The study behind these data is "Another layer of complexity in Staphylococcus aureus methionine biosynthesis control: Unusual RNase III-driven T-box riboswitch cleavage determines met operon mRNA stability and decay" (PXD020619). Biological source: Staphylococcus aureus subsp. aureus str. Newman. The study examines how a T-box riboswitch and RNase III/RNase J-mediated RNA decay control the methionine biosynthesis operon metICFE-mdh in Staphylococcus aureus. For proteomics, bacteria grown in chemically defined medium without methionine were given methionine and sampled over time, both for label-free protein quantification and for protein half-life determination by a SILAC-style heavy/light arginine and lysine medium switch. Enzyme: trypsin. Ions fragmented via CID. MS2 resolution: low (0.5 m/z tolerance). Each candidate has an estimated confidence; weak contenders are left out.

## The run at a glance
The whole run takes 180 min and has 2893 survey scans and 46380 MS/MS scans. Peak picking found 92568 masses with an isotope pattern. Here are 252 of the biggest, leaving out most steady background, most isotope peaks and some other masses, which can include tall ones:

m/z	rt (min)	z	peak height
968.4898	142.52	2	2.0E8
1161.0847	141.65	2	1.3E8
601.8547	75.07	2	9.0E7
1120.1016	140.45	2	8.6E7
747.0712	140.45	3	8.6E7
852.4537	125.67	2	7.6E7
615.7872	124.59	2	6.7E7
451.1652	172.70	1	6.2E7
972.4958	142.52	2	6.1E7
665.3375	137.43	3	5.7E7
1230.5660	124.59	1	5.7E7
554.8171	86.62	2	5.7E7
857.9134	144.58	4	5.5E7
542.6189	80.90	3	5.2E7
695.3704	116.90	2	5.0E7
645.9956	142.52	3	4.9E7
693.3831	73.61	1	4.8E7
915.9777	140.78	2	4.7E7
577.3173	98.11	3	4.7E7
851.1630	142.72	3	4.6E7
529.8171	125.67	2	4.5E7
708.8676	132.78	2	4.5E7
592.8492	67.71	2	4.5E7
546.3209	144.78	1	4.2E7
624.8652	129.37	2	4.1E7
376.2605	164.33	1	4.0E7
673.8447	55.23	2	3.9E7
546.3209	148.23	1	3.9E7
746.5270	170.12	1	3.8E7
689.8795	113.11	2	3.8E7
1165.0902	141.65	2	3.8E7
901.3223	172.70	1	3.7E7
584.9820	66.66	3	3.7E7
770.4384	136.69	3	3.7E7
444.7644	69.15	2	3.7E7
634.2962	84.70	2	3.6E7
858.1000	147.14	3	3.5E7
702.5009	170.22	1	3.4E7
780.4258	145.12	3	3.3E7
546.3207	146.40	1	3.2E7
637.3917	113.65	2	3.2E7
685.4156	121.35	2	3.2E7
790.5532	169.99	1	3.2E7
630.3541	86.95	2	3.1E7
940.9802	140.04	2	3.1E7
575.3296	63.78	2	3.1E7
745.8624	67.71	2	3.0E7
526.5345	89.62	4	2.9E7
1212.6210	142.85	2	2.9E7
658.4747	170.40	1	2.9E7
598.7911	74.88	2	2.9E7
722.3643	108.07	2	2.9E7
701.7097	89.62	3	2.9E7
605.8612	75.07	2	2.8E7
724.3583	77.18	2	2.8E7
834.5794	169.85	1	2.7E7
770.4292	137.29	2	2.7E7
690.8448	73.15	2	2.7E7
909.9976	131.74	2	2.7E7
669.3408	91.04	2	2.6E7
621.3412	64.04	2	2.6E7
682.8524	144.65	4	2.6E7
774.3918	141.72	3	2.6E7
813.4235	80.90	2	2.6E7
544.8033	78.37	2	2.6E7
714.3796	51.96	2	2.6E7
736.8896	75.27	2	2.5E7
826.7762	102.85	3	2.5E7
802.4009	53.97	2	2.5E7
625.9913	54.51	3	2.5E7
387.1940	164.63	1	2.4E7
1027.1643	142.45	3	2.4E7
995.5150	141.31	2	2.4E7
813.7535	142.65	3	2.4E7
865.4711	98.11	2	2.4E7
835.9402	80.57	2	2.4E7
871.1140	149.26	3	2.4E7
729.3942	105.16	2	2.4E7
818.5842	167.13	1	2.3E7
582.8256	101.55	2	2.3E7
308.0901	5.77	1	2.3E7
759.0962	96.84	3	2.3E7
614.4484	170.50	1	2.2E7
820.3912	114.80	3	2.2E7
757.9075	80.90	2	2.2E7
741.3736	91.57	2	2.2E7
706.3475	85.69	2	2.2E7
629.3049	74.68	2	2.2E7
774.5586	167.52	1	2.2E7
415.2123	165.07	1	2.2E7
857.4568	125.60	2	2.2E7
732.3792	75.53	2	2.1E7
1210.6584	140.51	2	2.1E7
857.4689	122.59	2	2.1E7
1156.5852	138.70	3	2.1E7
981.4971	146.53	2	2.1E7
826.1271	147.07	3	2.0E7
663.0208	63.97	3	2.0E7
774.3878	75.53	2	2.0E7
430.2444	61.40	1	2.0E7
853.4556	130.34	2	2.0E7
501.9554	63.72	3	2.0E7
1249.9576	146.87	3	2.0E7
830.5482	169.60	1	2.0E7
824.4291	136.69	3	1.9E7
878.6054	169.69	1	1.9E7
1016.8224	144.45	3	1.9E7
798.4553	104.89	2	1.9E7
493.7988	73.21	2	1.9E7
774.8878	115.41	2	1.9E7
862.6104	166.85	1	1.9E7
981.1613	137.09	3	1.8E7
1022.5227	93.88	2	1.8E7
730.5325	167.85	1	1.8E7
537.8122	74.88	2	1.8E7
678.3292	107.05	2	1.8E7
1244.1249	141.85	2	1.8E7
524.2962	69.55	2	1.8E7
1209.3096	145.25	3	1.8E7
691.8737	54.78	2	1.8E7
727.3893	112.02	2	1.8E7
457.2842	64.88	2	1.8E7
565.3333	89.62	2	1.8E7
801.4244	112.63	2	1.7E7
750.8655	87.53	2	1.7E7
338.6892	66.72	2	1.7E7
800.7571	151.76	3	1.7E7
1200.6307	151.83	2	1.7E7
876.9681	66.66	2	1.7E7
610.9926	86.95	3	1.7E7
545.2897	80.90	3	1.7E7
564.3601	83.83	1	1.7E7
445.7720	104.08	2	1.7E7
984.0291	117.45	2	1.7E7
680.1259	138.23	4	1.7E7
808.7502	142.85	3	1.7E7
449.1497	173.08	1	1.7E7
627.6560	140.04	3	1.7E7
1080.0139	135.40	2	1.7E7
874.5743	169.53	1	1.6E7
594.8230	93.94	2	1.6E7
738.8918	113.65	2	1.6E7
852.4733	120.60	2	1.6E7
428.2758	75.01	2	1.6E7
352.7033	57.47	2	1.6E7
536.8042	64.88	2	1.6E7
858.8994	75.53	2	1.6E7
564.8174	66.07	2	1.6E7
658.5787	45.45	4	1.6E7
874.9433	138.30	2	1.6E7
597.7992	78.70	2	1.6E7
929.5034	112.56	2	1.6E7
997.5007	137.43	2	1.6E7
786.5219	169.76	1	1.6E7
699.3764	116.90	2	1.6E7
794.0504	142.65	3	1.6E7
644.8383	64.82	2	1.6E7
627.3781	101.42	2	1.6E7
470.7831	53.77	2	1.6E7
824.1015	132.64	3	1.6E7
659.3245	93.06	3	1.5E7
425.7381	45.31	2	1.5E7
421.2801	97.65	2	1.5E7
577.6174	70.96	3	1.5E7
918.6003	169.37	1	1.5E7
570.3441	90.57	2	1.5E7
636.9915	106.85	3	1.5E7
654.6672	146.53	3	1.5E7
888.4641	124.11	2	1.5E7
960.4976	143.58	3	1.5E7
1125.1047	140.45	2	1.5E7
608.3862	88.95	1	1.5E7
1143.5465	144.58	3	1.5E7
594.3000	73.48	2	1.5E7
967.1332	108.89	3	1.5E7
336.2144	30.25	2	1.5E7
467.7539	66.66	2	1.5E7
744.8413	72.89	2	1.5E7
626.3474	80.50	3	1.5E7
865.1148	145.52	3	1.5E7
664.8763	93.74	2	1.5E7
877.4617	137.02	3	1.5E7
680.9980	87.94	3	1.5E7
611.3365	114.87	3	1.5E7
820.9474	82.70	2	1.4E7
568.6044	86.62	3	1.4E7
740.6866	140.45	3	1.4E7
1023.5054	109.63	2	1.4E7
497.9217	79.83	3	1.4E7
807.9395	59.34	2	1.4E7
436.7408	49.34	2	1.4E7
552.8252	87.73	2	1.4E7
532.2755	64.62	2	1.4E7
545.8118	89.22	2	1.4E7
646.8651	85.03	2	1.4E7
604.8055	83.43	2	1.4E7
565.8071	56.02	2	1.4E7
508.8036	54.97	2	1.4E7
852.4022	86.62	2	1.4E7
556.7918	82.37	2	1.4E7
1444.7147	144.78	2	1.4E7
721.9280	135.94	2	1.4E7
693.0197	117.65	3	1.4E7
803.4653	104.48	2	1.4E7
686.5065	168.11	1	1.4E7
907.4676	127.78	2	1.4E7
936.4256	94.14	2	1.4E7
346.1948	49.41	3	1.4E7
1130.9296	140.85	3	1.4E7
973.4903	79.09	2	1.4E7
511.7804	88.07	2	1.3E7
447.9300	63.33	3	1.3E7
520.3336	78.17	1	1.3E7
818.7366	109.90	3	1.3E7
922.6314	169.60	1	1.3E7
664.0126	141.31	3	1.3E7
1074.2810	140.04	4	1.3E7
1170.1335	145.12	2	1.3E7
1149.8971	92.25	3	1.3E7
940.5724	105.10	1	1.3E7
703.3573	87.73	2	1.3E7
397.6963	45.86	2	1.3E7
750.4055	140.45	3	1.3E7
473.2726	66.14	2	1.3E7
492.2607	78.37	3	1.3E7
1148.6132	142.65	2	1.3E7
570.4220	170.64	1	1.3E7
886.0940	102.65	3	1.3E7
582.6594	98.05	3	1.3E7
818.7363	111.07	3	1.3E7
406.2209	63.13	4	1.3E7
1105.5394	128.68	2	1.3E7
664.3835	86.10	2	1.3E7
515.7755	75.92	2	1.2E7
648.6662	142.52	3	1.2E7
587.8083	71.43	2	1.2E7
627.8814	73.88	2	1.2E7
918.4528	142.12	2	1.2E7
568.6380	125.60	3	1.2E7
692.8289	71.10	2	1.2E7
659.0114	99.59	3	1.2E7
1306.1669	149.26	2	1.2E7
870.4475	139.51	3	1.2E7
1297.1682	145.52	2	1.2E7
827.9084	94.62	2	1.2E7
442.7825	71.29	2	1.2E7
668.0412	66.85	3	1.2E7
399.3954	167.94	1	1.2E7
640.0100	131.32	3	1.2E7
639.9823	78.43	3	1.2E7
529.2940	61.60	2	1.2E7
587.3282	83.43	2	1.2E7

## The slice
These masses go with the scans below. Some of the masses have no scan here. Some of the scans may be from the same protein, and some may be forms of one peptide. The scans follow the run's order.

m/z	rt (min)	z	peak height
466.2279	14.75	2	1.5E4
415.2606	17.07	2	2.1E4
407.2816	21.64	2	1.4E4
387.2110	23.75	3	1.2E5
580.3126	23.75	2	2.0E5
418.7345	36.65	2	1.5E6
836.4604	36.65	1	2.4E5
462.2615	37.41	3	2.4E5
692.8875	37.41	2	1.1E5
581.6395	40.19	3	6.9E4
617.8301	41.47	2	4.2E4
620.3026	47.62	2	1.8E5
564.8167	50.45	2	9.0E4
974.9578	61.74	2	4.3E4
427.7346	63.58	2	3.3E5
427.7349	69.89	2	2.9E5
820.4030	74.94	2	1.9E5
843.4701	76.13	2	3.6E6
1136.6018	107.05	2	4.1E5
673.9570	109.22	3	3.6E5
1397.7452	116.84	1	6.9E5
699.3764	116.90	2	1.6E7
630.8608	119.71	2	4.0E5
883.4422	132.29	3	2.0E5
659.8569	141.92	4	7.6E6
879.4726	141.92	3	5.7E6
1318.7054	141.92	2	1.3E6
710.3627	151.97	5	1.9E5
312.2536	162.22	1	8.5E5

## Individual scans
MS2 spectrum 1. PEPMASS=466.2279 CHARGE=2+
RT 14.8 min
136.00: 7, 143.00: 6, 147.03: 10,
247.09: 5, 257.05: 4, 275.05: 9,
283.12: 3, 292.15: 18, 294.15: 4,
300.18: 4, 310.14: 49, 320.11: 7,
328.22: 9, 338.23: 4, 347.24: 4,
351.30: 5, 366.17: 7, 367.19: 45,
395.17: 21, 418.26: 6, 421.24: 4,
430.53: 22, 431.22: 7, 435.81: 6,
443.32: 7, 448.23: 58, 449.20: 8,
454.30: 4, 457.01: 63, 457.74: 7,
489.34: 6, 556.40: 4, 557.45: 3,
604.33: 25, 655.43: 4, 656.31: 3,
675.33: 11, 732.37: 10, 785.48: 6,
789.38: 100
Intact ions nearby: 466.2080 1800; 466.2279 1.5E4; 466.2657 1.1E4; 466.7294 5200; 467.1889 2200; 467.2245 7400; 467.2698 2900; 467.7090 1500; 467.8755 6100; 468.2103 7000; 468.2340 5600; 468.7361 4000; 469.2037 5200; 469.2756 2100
Labelled peaks: 147.03 is y1 +K, 347.24 is y3 +AE, 418.26 is y4 +A, 489.34 is y5 +A, 604.33 is y6 +D, 675.33 is y7 +A, 338.23 is y7++, 732.37 is y8 +G, 789.38 is y9 +G, 395.17 is y9++, 143.00 is b2 +AA, 257.05 is b4 +GG, 328.22 is b5 +A, 443.32 is b6 +D, 656.31 is b9 +AAA, 785.48 is b10 +E, 310.14 is b5-H2O, 300.18 is a5, 457.01 is precursor-H2O++
Top hit: AAGGADAAAEK
How sure: 0.99
Protein: Large ribosomal subunit protein bL12 (rplL, A6QEJ2)

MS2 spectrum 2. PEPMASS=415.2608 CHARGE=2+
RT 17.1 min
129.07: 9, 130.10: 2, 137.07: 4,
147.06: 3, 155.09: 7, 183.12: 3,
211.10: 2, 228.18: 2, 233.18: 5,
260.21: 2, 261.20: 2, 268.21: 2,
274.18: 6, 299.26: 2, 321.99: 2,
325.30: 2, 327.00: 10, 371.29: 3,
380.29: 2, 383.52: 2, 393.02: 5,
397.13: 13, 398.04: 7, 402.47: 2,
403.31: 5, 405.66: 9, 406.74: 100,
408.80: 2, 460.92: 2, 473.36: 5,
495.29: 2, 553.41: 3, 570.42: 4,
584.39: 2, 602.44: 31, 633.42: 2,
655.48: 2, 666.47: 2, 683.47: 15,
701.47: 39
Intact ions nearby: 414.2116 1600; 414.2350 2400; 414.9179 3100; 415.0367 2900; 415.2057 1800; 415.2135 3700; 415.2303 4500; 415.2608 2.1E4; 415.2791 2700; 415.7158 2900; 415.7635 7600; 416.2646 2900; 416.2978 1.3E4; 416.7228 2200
Labelled peaks: 147.06 is y1 +K, 260.21 is y2 +I, 402.47 is y4 +AA, 473.36 is y5 +A, 602.44 is y6 +E, 701.47 is y7 +V, 570.42 is b6, 683.47 is b7 +I, 129.07 is y1-H2O, 211.10 is b2-NH3, 553.41 is b6-NH3, 406.74 is precursor-H2O++
Top hit: KVEAAAIK
How sure: 0.90
Close rivals: KVNDLIK 0.05
Protein: Ribosome biogenesis GTPase A (NWMN_1153, A0A0H3KCE7)

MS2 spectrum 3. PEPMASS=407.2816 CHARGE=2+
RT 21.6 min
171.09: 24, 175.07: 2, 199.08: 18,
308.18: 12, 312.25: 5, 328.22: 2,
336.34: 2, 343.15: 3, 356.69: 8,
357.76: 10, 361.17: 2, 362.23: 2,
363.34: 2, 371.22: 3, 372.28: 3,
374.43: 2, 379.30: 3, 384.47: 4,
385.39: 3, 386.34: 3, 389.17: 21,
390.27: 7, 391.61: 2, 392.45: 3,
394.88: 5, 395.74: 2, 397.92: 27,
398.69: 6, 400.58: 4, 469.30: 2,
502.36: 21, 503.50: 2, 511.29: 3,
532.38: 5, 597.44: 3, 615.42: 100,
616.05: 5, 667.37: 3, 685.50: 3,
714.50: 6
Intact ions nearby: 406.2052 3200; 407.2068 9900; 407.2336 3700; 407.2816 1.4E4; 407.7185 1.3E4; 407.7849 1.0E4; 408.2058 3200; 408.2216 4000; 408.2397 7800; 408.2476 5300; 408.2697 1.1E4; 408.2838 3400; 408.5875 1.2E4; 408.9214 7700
Labelled peaks: 389.17 is y3 +NKK, 502.36 is y4 +L, 615.42 is y5 +I, 308.18 is y5++, 714.50 is y6 +V, 357.76 is y6++, 199.08 is b2 +VV, 312.25 is b3 +I, 667.37 is b6 +LNK, 371.22 is y3-H2O, 372.28 is y3-NH3, 597.44 is y5-H2O, 171.09 is a2, 390.27 is y3 M+1, 503.50 is y4 M+1
Top hit: VVILNKK
How sure: 0.99
Protein: Ribosome biogenesis GTPase A (NWMN_1153, A0A0H3KCE7)

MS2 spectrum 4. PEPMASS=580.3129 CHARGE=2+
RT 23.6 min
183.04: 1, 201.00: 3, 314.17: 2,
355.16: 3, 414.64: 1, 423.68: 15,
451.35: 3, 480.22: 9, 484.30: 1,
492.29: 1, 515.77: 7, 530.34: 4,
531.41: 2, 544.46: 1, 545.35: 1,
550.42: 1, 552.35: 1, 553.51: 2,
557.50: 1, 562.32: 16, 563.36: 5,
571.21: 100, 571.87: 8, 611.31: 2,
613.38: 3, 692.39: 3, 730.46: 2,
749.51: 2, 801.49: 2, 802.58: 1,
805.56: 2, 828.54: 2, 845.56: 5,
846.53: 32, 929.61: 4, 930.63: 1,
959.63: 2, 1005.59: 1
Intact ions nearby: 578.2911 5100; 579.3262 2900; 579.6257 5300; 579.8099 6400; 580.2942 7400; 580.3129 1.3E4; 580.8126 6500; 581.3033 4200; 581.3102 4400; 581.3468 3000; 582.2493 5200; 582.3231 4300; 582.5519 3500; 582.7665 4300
Labelled peaks: 355.16 is y3 +AEK[Label:13C(6)15N(2)], 484.30 is y4 +E, 613.38 is y5 +E, 749.51 is y6 +K[Label:13C(6)15N(2)], 846.53 is y7 +P, 423.68 is y7++, 480.22 is y8++ +L, 515.77 is y9++ +A, 1005.59 is b9, 828.54 is y7-H2O, 530.34 is b5-NH3, 571.21 is precursor-H2O++, 531.41 is b5-NH3 M+1
Top hit: EALPK[Label:13C(6)15N(2)]EEAEK[Label:13C(6)15N(2)]
How sure: 0.99
Protein: Large ribosomal subunit protein bL12 (rplL, A6QEJ2)

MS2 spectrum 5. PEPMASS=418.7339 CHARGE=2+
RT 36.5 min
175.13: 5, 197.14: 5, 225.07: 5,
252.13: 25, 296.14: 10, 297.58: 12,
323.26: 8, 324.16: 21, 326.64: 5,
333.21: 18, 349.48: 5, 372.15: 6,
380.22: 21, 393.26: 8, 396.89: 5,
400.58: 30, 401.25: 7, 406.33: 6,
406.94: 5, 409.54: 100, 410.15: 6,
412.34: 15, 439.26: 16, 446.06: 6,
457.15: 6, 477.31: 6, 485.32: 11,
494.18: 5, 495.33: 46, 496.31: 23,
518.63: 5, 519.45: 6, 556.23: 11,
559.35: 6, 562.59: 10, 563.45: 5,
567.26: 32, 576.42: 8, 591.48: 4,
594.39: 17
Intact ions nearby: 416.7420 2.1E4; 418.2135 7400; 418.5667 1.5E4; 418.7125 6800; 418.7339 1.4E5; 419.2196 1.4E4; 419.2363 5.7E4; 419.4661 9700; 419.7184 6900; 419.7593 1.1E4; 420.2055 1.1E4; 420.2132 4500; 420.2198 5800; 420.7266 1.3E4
Labelled peaks: 252.13 is y2 +PK[Label:13C(6)15N(2)], 323.26 is y3 +A, 380.22 is y4 +G, 495.33 is y5 +D, 594.39 is y6 +V, 457.15 is b4, 477.31 is y5-H2O, 225.07 is b2-H2O, 324.16 is b3-H2O, 439.26 is b4-H2O, 567.26 is b6-H2O, 409.54 is precursor-H2O++
Top hit: ELVDGAPK[Label:13C(6)15N(2)]
How sure: 0.99
Protein: Large ribosomal subunit protein bL12 (rplL, A6QEJ2)

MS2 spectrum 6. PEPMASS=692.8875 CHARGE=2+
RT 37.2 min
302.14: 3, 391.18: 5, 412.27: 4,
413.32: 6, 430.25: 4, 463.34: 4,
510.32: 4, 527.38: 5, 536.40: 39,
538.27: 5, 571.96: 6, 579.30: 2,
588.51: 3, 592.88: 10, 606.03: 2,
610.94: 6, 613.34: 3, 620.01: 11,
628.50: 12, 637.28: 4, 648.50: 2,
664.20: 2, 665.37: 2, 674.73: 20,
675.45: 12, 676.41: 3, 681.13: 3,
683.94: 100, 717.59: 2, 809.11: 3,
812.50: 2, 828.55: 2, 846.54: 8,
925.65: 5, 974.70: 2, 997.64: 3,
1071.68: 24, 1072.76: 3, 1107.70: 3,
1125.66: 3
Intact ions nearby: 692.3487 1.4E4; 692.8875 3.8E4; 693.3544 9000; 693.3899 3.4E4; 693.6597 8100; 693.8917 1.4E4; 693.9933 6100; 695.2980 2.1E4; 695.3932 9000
Relative to scan 4, this peptide measures about 225.15 Da heavier. Moved by the same mass, divided by the ion's charge: that scan's y6 to 974.70 (y8 here), y7 to 1071.68 (y9 here), y7++ to 536.40 (y9++ here), y8++ to 592.88 (y10++ here), y9++ to 628.50 (y11++ here).
Labelled peaks: 588.51 is y5, 717.59 is y6 +E, 846.54 is y7 +E, 974.70 is y8 +K, 1071.68 is y9 +P, 536.40 is y9++, 592.88 is y10++ +L, 628.50 is y11++ +A, 997.64 is b9, 1125.66 is b10 +K, 828.55 is y7-H2O, 1107.70 is b10-H2O, 683.94 is precursor-H2O++, 1072.76 is y9 M+1
Top hit: EALPKEEAEKLK
How sure: 0.99
Protein: Large ribosomal subunit protein bL12 (rplL, A6QEJ2)

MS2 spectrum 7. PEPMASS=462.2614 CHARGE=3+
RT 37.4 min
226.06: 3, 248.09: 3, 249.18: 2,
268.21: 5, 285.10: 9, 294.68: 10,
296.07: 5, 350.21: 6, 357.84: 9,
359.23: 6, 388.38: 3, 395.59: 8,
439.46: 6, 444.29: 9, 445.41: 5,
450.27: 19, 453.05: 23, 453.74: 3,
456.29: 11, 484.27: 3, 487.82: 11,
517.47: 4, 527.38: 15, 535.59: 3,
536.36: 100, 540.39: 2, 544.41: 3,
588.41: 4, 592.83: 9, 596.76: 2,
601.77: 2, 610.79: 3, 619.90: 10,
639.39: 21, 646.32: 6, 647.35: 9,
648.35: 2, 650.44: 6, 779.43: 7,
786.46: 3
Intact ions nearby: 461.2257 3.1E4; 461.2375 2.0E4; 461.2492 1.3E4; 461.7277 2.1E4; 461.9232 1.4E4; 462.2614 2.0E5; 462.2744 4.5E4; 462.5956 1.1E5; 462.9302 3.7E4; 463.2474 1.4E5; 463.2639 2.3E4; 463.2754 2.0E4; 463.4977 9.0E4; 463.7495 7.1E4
The same neutral mass as scan 6, in a different charge state and at about the same time. Shared peaks include scan 6's y5, y9++ and y10++.
Labelled peaks: 388.38 is y3 +KLK, 517.47 is y4 +E, 588.41 is y5 +A, 294.68 is y5++, 359.23 is y6++ +E, 487.82 is y8++ +KE, 536.36 is y9++ +P, 592.83 is y10++ +L, 395.59 is y10+++, 527.38 is y9-H2O++, 296.07 is b3-H2O, 779.43 is b7-H2O, 456.29 is precursor-H2O+++
Top hit: EALPKEEAEKLK
How sure: 0.99
Protein: Large ribosomal subunit protein bL12 (rplL, A6QEJ2)

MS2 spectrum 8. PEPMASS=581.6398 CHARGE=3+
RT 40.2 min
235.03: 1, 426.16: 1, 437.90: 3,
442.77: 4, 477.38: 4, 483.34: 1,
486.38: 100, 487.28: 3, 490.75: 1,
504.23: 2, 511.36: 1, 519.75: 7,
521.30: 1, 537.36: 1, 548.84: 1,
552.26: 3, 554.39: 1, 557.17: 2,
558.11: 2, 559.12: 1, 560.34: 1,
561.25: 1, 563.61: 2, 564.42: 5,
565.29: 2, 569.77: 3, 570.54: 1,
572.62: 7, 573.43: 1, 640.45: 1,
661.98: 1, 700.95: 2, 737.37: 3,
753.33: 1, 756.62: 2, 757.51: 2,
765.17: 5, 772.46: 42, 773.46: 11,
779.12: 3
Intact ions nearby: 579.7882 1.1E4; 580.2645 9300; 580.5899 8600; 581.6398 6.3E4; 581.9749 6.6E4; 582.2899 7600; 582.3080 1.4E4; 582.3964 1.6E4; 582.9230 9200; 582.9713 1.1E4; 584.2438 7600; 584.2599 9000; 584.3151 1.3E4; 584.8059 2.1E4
Labelled peaks: 737.37 is y6, 437.90 is y7++ +H, 486.38 is y8++ +P, 765.17 is y13++, 772.46 is b7, 477.38 is y8-H2O++, 773.46 is b7 M+1
Top hit: TIQSVKDPHYNEALK
How sure: 0.90
Protein: Uncharacterized protein (NWMN_0376, A0A0H3KAU7)

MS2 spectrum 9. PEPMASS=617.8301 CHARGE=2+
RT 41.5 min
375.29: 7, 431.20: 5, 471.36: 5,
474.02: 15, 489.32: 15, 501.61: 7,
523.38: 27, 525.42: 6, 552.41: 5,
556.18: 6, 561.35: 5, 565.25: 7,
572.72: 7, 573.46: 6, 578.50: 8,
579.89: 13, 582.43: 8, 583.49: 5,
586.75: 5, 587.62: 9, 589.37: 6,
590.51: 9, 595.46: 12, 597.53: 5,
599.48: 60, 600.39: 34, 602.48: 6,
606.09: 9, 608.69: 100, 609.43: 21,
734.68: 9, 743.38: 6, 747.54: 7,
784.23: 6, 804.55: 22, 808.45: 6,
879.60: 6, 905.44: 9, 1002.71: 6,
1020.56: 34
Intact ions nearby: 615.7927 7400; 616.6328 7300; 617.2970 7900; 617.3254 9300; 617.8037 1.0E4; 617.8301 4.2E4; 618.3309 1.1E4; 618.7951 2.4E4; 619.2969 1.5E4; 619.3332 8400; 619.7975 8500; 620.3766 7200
Labelled peaks: 375.29 is y3 +VEK, 573.46 is y5 +VV, 747.54 is y7 +SS, 804.55 is y8 +G, 905.44 is y9 +T, 1020.56 is y10 +D, 561.35 is y11++ +T, 431.20 is b4, 1002.71 is y10-H2O, 743.38 is b8-H2O, 608.69 is precursor-H2O++
Top hit: LTDTGSSVVVEK
How sure: 0.99
Protein: ABC-2 type transporter transmembrane domain-containing protein (NWMN_2542, A0A0H3KAU4)

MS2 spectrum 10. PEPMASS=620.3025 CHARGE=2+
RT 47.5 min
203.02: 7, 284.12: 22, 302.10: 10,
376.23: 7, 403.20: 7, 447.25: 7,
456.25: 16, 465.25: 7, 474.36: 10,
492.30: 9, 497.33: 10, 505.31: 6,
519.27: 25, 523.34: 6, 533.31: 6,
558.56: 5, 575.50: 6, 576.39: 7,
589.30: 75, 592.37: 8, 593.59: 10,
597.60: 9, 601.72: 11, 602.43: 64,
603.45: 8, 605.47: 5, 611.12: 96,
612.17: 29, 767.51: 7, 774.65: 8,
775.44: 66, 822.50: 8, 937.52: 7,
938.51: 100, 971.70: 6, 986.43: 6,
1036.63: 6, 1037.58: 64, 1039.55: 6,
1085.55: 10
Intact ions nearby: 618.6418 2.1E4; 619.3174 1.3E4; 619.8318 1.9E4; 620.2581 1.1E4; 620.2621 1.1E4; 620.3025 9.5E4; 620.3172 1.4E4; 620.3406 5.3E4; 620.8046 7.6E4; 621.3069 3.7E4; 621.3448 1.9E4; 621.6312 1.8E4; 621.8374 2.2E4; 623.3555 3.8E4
Labelled peaks: -
Top hit: no peptide assigned

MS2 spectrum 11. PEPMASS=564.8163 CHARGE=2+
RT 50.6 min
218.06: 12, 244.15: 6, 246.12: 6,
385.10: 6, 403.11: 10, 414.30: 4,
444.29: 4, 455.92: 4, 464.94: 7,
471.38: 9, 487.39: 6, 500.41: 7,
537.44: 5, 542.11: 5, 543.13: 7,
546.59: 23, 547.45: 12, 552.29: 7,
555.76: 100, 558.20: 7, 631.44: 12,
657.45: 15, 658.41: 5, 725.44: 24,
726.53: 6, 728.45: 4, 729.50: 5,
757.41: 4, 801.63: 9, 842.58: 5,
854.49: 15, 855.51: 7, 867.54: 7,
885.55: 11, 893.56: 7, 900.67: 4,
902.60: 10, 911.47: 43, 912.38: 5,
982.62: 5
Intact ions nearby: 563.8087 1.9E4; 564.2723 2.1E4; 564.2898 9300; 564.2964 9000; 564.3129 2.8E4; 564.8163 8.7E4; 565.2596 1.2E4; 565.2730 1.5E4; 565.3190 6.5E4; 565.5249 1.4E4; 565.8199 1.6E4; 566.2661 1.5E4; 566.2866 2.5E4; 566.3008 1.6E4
Labelled peaks: 218.06 is y2 +AK, 631.44 is y6, 801.63 is y8 +GL, 902.60 is y9 +T, 487.39 is y10++ +A, 385.10 is b4, 911.47 is b9, 982.62 is b10 +A, 444.29 is y4-NH3, 885.55 is y9-NH3, 537.44 is b6-H2O, 893.56 is b9-H2O, 555.76 is precursor-H2O++, 912.38 is b9 M+1
Top hit: [Delta:H(2)C(2)]-EATGLGLKDAK
How sure: 0.80
Protein: Large ribosomal subunit protein bL12 (rplL, A6QEJ2), if the peptide is right

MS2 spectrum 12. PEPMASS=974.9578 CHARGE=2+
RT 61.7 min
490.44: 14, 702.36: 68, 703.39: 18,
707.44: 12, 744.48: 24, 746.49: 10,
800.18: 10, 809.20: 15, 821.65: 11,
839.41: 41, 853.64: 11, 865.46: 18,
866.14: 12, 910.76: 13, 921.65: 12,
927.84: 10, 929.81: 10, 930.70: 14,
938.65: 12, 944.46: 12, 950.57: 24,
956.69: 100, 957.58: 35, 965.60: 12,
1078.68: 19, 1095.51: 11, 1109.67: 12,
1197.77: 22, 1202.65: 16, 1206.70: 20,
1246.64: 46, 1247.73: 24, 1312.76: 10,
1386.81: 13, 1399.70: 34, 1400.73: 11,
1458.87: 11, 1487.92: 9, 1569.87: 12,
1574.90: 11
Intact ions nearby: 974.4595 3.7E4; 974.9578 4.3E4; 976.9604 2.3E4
Labelled peaks: -
Top hit: unknown

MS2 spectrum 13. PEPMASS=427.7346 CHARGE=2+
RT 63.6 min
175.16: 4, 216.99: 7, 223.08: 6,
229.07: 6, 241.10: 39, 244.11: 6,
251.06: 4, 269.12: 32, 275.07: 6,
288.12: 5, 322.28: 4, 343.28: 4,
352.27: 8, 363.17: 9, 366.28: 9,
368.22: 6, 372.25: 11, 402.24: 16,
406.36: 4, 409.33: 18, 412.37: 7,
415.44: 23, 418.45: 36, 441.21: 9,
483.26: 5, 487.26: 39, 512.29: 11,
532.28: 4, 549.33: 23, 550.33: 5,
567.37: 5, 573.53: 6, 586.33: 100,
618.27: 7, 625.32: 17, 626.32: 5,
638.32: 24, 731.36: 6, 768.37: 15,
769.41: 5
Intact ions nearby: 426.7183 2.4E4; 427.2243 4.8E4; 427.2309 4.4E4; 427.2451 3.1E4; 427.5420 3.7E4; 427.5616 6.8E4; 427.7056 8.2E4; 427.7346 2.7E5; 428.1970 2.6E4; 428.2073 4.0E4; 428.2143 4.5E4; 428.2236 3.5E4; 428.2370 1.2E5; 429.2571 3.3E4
Labelled peaks: 372.25 is y4, 487.26 is y5 +D, 586.33 is y6 +V, 269.12 is b2 +[Delta:H(2)C(2)]-EL, 368.22 is b3 +V, 483.26 is b4 +D, 251.06 is b2-H2O, 241.10 is a2, 512.29 is a5, 418.45 is precursor-H2O++
Top hit: [Delta:H(2)C(2)]-ELVDGAPK
How sure: 0.65
Protein: Large ribosomal subunit protein bL12 (rplL, A6QEJ2), if the peptide is right

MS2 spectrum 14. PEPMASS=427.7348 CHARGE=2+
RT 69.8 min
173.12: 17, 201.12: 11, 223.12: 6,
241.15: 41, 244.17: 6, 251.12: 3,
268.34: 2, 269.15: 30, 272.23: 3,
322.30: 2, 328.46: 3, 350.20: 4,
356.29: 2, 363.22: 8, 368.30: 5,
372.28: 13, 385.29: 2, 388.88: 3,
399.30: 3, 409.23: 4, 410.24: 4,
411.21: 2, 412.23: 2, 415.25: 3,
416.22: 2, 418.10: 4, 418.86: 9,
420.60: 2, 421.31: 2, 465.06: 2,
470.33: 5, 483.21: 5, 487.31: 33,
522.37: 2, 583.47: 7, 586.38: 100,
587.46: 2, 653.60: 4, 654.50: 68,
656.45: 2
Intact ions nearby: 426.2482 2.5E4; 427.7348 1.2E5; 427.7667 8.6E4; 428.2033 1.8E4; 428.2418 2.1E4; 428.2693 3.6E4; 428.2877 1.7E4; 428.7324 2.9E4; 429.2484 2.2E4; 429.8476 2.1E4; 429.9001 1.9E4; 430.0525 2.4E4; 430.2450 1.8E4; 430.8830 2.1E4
Labelled peaks: 244.17 is y2 +PK, 372.28 is y4 +GA, 487.31 is y5 +D, 586.38 is y6 +V, 269.15 is b2 +[Delta:H(2)C(2)]-EL, 368.30 is b3 +V, 483.21 is b4 +D, 470.33 is y5-NH3, 251.12 is b2-H2O, 241.15 is a2, 418.86 is precursor-H2O++, 587.46 is y6 M+1
Top hit: [Delta:H(2)C(2)]-ELVDGAPK
How sure: 0.60
Protein: Large ribosomal subunit protein bL12 (rplL, A6QEJ2), if the peptide is right

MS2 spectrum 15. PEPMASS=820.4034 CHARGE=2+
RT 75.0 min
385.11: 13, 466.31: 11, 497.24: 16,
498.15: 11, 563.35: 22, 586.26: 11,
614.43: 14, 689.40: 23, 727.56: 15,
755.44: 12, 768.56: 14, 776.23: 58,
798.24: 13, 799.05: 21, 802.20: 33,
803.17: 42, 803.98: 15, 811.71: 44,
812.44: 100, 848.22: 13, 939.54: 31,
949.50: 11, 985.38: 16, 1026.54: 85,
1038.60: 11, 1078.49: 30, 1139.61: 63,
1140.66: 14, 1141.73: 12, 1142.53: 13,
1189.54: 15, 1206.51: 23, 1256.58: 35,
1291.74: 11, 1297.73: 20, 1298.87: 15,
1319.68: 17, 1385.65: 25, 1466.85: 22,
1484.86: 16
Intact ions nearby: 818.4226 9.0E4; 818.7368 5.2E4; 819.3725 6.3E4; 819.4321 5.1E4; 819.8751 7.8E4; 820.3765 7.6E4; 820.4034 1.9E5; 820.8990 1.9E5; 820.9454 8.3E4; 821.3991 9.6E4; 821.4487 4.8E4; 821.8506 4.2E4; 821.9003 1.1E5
Labelled peaks: 689.40 is y6, 776.23 is y7 +S, 939.54 is y8 +Y, 1026.54 is y9 +S, 1139.61 is y10 +I, 614.43 is b6, 811.71 is precursor-H2O++, 1140.66 is y10 M+1
Top hit: VAGC[Carbamidomethyl]IISYSGENELK
How sure: 0.90
Protein: Uncharacterized protein (NWMN_0910, A0A0H3KC04)

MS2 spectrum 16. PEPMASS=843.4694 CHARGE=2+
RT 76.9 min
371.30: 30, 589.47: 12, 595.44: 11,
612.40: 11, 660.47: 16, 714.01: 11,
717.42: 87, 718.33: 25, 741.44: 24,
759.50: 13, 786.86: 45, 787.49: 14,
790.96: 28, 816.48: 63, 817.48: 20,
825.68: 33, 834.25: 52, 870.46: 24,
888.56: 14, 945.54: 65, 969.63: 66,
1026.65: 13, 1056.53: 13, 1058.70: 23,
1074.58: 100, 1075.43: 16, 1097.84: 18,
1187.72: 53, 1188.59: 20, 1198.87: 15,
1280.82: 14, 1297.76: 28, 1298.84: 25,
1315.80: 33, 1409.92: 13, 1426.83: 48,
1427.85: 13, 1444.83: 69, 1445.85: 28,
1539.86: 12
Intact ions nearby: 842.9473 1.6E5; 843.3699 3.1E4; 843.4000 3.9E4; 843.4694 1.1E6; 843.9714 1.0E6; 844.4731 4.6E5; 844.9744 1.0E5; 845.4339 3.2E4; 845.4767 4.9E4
Labelled peaks: 589.47 is y5, 660.47 is y6 +A, 717.42 is y7 +G, 816.48 is y8 +V, 945.54 is y9 +E, 1074.58 is y10 +E, 1187.72 is y11 +L, 1315.80 is y12 +Q, 1444.83 is y13 +E, 786.86 is y14++ +K, 371.30 is b3 +LKE, 612.40 is b5 +QL, 741.44 is b6 +E, 870.46 is b7 +E, 969.63 is b8 +V, 1026.65 is b9 +G, 1297.76 is b12 +ATV, 1426.83 is b13 +E, 1539.86 is b14 +I, 1056.53 is y10-H2O, 595.44 is b5-NH3, 1280.82 is b12-NH3, 714.01 is b13++ or y13-H2O++, 834.25 is precursor-H2O++, 718.33 is y7 M+1, 817.48 is y8 M+1, 1075.43 is y10 M+1, 1188.59 is y11 M+1, 1298.84 is b12 M+1, 1427.85 is b13 M+1, 1445.85 is y13 M+1
Top hit: LKEQLEEVGATVEIK
How sure: 0.50
Close rivals: LKEQLEEVGATVELK 0.50
Protein: Large ribosomal subunit protein bL12 (rplL, A6QEJ2)

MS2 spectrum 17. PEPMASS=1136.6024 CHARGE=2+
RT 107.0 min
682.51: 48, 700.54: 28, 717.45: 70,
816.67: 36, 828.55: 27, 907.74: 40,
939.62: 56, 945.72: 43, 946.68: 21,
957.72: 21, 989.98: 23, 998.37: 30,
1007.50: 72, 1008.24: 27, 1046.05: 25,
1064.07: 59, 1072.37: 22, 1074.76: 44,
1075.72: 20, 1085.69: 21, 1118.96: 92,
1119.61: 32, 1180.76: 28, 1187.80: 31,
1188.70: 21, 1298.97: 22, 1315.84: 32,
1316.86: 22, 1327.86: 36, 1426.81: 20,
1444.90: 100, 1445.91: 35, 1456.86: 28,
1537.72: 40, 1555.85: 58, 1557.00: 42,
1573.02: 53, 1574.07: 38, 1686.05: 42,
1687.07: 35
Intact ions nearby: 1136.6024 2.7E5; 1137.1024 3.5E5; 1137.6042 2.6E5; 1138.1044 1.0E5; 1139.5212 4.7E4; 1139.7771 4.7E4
Labelled peaks: 717.45 is y7, 816.67 is y8 +V, 945.72 is y9 +E, 1074.76 is y10 +E, 1187.80 is y11 +L, 1315.84 is y12 +Q, 1444.90 is y13 +E, 1573.02 is y14 +K, 1686.05 is y15 +L, 907.74 is y16++ +K, 1072.37 is y19++ +EAE, 828.55 is b7, 957.72 is b8 +E, 1085.69 is b9 +Q, 1327.86 is b11 +LE, 1456.86 is b12 +E, 1555.85 is b13 +V, 1426.81 is y13-H2O, 682.51 is b6-H2O, 939.62 is b8-H2O, 1180.76 is b10-H2O, 700.54 is b6 or y7-NH3, 946.68 is y9 M+1, 1075.72 is y10 M+1, 1188.70 is y11 M+1, 1316.86 is y12 M+1, 1445.91 is y13 M+1, 1557.00 is b13 M+1, 1574.07 is y14 M+1, 1687.07 is y15 M+1
Top hit: EEAEKLKEQLEEVGATVEIK
How sure: 0.50
Close rivals: EEAEKLKEQLEEVGATVELK 0.50
Protein: Large ribosomal subunit protein bL12 (rplL, A6QEJ2)

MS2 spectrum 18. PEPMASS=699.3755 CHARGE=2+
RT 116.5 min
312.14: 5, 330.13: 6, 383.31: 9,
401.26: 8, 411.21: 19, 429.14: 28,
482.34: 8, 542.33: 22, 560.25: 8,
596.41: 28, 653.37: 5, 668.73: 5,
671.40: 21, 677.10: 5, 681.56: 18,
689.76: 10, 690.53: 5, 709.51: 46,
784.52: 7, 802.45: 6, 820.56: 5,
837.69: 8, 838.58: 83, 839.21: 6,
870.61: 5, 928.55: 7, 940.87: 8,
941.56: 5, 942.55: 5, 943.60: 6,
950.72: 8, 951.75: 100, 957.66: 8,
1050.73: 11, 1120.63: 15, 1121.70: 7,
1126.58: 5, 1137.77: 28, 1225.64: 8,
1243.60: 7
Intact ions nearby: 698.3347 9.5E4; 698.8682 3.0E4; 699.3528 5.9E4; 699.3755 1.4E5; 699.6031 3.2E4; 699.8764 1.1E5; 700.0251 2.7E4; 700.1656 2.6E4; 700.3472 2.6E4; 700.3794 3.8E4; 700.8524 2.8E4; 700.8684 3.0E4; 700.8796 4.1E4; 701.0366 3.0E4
Labelled peaks: 482.34 is y4, 596.41 is y5 +N, 709.51 is y6 +L, 838.58 is y7 +E, 951.75 is y8 +L, 1050.73 is y9 +V, 1137.77 is y10 +S, 560.25 is b5, 802.45 is b7 +EL, 1243.60 is b11, 820.56 is y7-H2O, 1120.63 is y10-NH3, 330.13 is b3-H2O, 429.14 is b4-H2O, 542.33 is b5-H2O, 671.40 is b6-H2O, 784.52 is b7-H2O, 1126.58 is b10-H2O, 1225.64 is b11-H2O, 1121.70 is y10-NH3 M+1
Top hit: EMSVLELNDLVK[Label:13C(6)15N(2)]
How sure: 0.99
Protein: Large ribosomal subunit protein bL12 (rplL, A6QEJ2)

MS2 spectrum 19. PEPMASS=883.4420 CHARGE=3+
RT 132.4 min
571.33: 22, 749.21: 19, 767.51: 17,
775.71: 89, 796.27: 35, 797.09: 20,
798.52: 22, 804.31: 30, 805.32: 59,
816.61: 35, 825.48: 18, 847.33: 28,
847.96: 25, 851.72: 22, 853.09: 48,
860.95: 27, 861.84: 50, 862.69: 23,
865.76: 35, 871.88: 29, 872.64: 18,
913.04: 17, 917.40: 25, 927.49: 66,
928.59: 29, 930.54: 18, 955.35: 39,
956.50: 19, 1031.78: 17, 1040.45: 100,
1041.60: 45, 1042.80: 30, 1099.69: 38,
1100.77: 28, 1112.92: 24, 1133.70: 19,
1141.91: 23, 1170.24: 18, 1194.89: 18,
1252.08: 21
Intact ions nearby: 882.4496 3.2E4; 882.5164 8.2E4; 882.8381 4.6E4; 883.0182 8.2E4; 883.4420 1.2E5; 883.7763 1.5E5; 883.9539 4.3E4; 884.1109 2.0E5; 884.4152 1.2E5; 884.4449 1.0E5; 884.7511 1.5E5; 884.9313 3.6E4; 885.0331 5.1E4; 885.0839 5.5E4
Labelled peaks: 571.33 is y5, 798.52 is y7 +NL, 927.49 is y8 +E, 1040.45 is y9 +I, 775.71 is y14++, 847.33 is y16++ +GS, 955.35 is b9, 1099.69 is b11 +GS, 805.32 is b16++, 861.84 is b17++ +I, 1141.91 is b22++, 1170.24 is b23++ +G, 1252.08 is b24++ +Y, 825.48 is b8-NH3, 928.59 is y8 M+1, 956.50 is b9 M+1, 1041.60 is y9 M+1, 1100.77 is b11 M+1
Top hit: IHTNFDGGIGSPINNAIENLGFGYK
How sure: 0.90
Protein: Uncharacterized protein (NWMN_1865, A0A0H3KHL8)

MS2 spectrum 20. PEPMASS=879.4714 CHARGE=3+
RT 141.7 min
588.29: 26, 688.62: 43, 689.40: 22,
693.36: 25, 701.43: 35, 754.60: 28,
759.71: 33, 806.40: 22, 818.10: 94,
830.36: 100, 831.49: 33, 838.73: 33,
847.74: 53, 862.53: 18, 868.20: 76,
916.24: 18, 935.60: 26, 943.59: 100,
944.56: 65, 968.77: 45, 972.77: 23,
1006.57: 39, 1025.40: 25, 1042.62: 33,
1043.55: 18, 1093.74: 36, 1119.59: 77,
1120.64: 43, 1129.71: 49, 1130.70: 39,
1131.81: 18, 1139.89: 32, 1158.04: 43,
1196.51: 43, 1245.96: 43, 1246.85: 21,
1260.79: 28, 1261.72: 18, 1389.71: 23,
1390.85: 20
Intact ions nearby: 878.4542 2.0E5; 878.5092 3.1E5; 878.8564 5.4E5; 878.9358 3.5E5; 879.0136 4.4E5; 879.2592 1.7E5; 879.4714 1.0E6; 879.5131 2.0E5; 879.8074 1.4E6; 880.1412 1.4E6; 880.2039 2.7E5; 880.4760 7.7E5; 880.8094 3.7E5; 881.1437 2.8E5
Labelled peaks: 588.29 is y5, 701.43 is y6 +L, 830.36 is y7 +E, 943.59 is y8 +L, 1042.62 is y9 +V, 1129.71 is y10 +S, 1260.79 is y11 +M, 1389.71 is y12 +E, 759.71 is y13++ +K, 916.24 is y16++ +EAI, 972.77 is y17++ +I, 1158.04 is y20++ +EQI, 818.10 is y21+++ +H, 693.36 is b6, 806.40 is b7 +I, 935.60 is b8 +E, 1006.57 is b9 +A, 1119.59 is b10 +I, 754.60 is b13++ +KEM, 847.74 is b15++ +SV, 968.77 is b17++ +LE, 1025.40 is b18++ +L, 1139.89 is b20++ +ND, 1196.51 is b21++ +L, 1245.96 is b22++ +V, 831.49 is y7 M+1, 944.56 is y8 M+1, 1043.55 is y9 M+1, 1120.64 is b10 M+1, 1130.70 is y10 M+1, 1261.72 is y11 M+1, 1390.85 is y12 M+1
Top hit: ANHEQIIEAIKEMSVLELNDLVK
How sure: 0.99
Protein: Large ribosomal subunit protein bL12 (rplL, A6QEJ2)

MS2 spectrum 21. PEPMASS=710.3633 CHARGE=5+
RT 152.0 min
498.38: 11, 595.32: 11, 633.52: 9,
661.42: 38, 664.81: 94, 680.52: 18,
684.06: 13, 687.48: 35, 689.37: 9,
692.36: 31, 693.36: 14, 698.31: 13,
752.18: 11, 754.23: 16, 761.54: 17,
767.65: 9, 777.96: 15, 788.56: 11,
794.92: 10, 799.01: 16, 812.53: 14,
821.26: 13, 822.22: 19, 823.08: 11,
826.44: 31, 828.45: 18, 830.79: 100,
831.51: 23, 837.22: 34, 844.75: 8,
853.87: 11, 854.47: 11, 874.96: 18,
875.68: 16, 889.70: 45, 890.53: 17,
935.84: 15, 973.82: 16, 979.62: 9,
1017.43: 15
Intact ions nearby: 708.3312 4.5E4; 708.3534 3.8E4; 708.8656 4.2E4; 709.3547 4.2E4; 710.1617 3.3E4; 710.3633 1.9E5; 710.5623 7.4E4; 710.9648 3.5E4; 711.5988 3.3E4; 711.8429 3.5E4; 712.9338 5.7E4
Labelled peaks: 498.38 is y4, 812.53 is y7 +SNL, 633.52 is y11++, 692.36 is b6, 821.26 is b7 +E, 837.22 is b21+++, 698.31 is b12++ or y12++, 693.36 is b6 M+1
Top hit: DLPNHDELMTQTLHQIEHELNLLSNLVHSR picked at isotope +1
How sure: 0.95
Protein: Uncharacterized protein (NWMN_0376, A0A0H3KAU7)

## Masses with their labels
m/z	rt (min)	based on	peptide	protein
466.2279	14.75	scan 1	AAGGADAAAEK	rplL
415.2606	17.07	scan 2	KVEAAAIK	Ribosome biogenesis GTPase A (A0A0H3KCE7)
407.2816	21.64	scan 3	VVILNKK	Ribosome biogenesis GTPase A (A0A0H3KCE7)
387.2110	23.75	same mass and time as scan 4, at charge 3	EALPK[Label:13C(6)15N(2)]EEAEK[Label:13C(6)15N(2)]	rplL
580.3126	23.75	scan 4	EALPK[Label:13C(6)15N(2)]EEAEK[Label:13C(6)15N(2)]	rplL
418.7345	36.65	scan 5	ELVDGAPK[Label:13C(6)15N(2)]	rplL
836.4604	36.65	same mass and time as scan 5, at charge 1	ELVDGAPK[Label:13C(6)15N(2)]	rplL
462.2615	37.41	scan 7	EALPKEEAEKLK	rplL
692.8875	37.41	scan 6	EALPKEEAEKLK	rplL
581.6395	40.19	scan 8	TIQSVKDPHYNEALK	Uncharacterized protein (A0A0H3KAU7)
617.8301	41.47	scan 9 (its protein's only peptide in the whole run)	LTDTGSSVVVEK	ABC-2 type transporter transmembrane domain-containing protein (A0A0H3KAU4) (rests on one peptide)
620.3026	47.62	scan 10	unassigned	-
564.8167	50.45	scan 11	[Delta:H(2)C(2)]-EATGLGLKDAK (uncertain)	rplL, if the peptide is right
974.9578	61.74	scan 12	unassigned	-
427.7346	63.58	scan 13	[Delta:H(2)C(2)]-ELVDGAPK (uncertain)	rplL, if the peptide is right
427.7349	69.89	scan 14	[Delta:H(2)C(2)]-ELVDGAPK (uncertain)	rplL, if the peptide is right
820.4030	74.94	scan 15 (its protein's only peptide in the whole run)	VAGC[Carbamidomethyl]IISYSGENELK	Uncharacterized protein (A0A0H3KC04) (rests on one peptide)
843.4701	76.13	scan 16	LKEQLEEVGATVEIK (I or L uncertain)	rplL
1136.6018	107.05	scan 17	EEAEKLKEQLEEVGATVEIK (I or L uncertain)	rplL
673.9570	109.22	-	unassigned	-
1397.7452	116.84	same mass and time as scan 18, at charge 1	EMSVLELNDLVK[Label:13C(6)15N(2)]	rplL
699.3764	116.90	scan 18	EMSVLELNDLVK[Label:13C(6)15N(2)]	rplL
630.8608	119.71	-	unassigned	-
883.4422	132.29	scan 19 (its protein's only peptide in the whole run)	IHTNFDGGIGSPINNAIENLGFGYK	Uncharacterized protein (A0A0H3KHL8) (rests on one peptide)
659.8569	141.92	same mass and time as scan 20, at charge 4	ANHEQIIEAIKEMSVLELNDLVK	rplL
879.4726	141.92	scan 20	ANHEQIIEAIKEMSVLELNDLVK	rplL
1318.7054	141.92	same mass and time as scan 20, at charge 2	ANHEQIIEAIKEMSVLELNDLVK	rplL
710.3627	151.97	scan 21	DLPNHDELMTQTLHQIEHELNLLSNLVHSR picked at isotope +1	Uncharacterized protein (A0A0H3KAU7)
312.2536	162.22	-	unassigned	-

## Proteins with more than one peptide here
- Scans 1, 4, 5, 6, 7, 16, 17, 18 and 20: 8 peptides of Large ribosomal subunit protein bL12 (rplL, A6QEJ2). These scans cover residues 2-24, 43-53, 87-94 and 98-122 of its 122 residues. Scans 11, 13 and 14 may belong here too.
- Scans 2 and 3: 2 peptides of Ribosome biogenesis GTPase A (NWMN_1153, A0A0H3KCE7). These scans cover residues 54-60 and 95-102 of its 294 residues.
- Scans 8 and 21: 2 peptides of Uncharacterized protein (NWMN_0376, A0A0H3KAU7). These scans cover residues 5-19 and 84-113 of its 220 residues.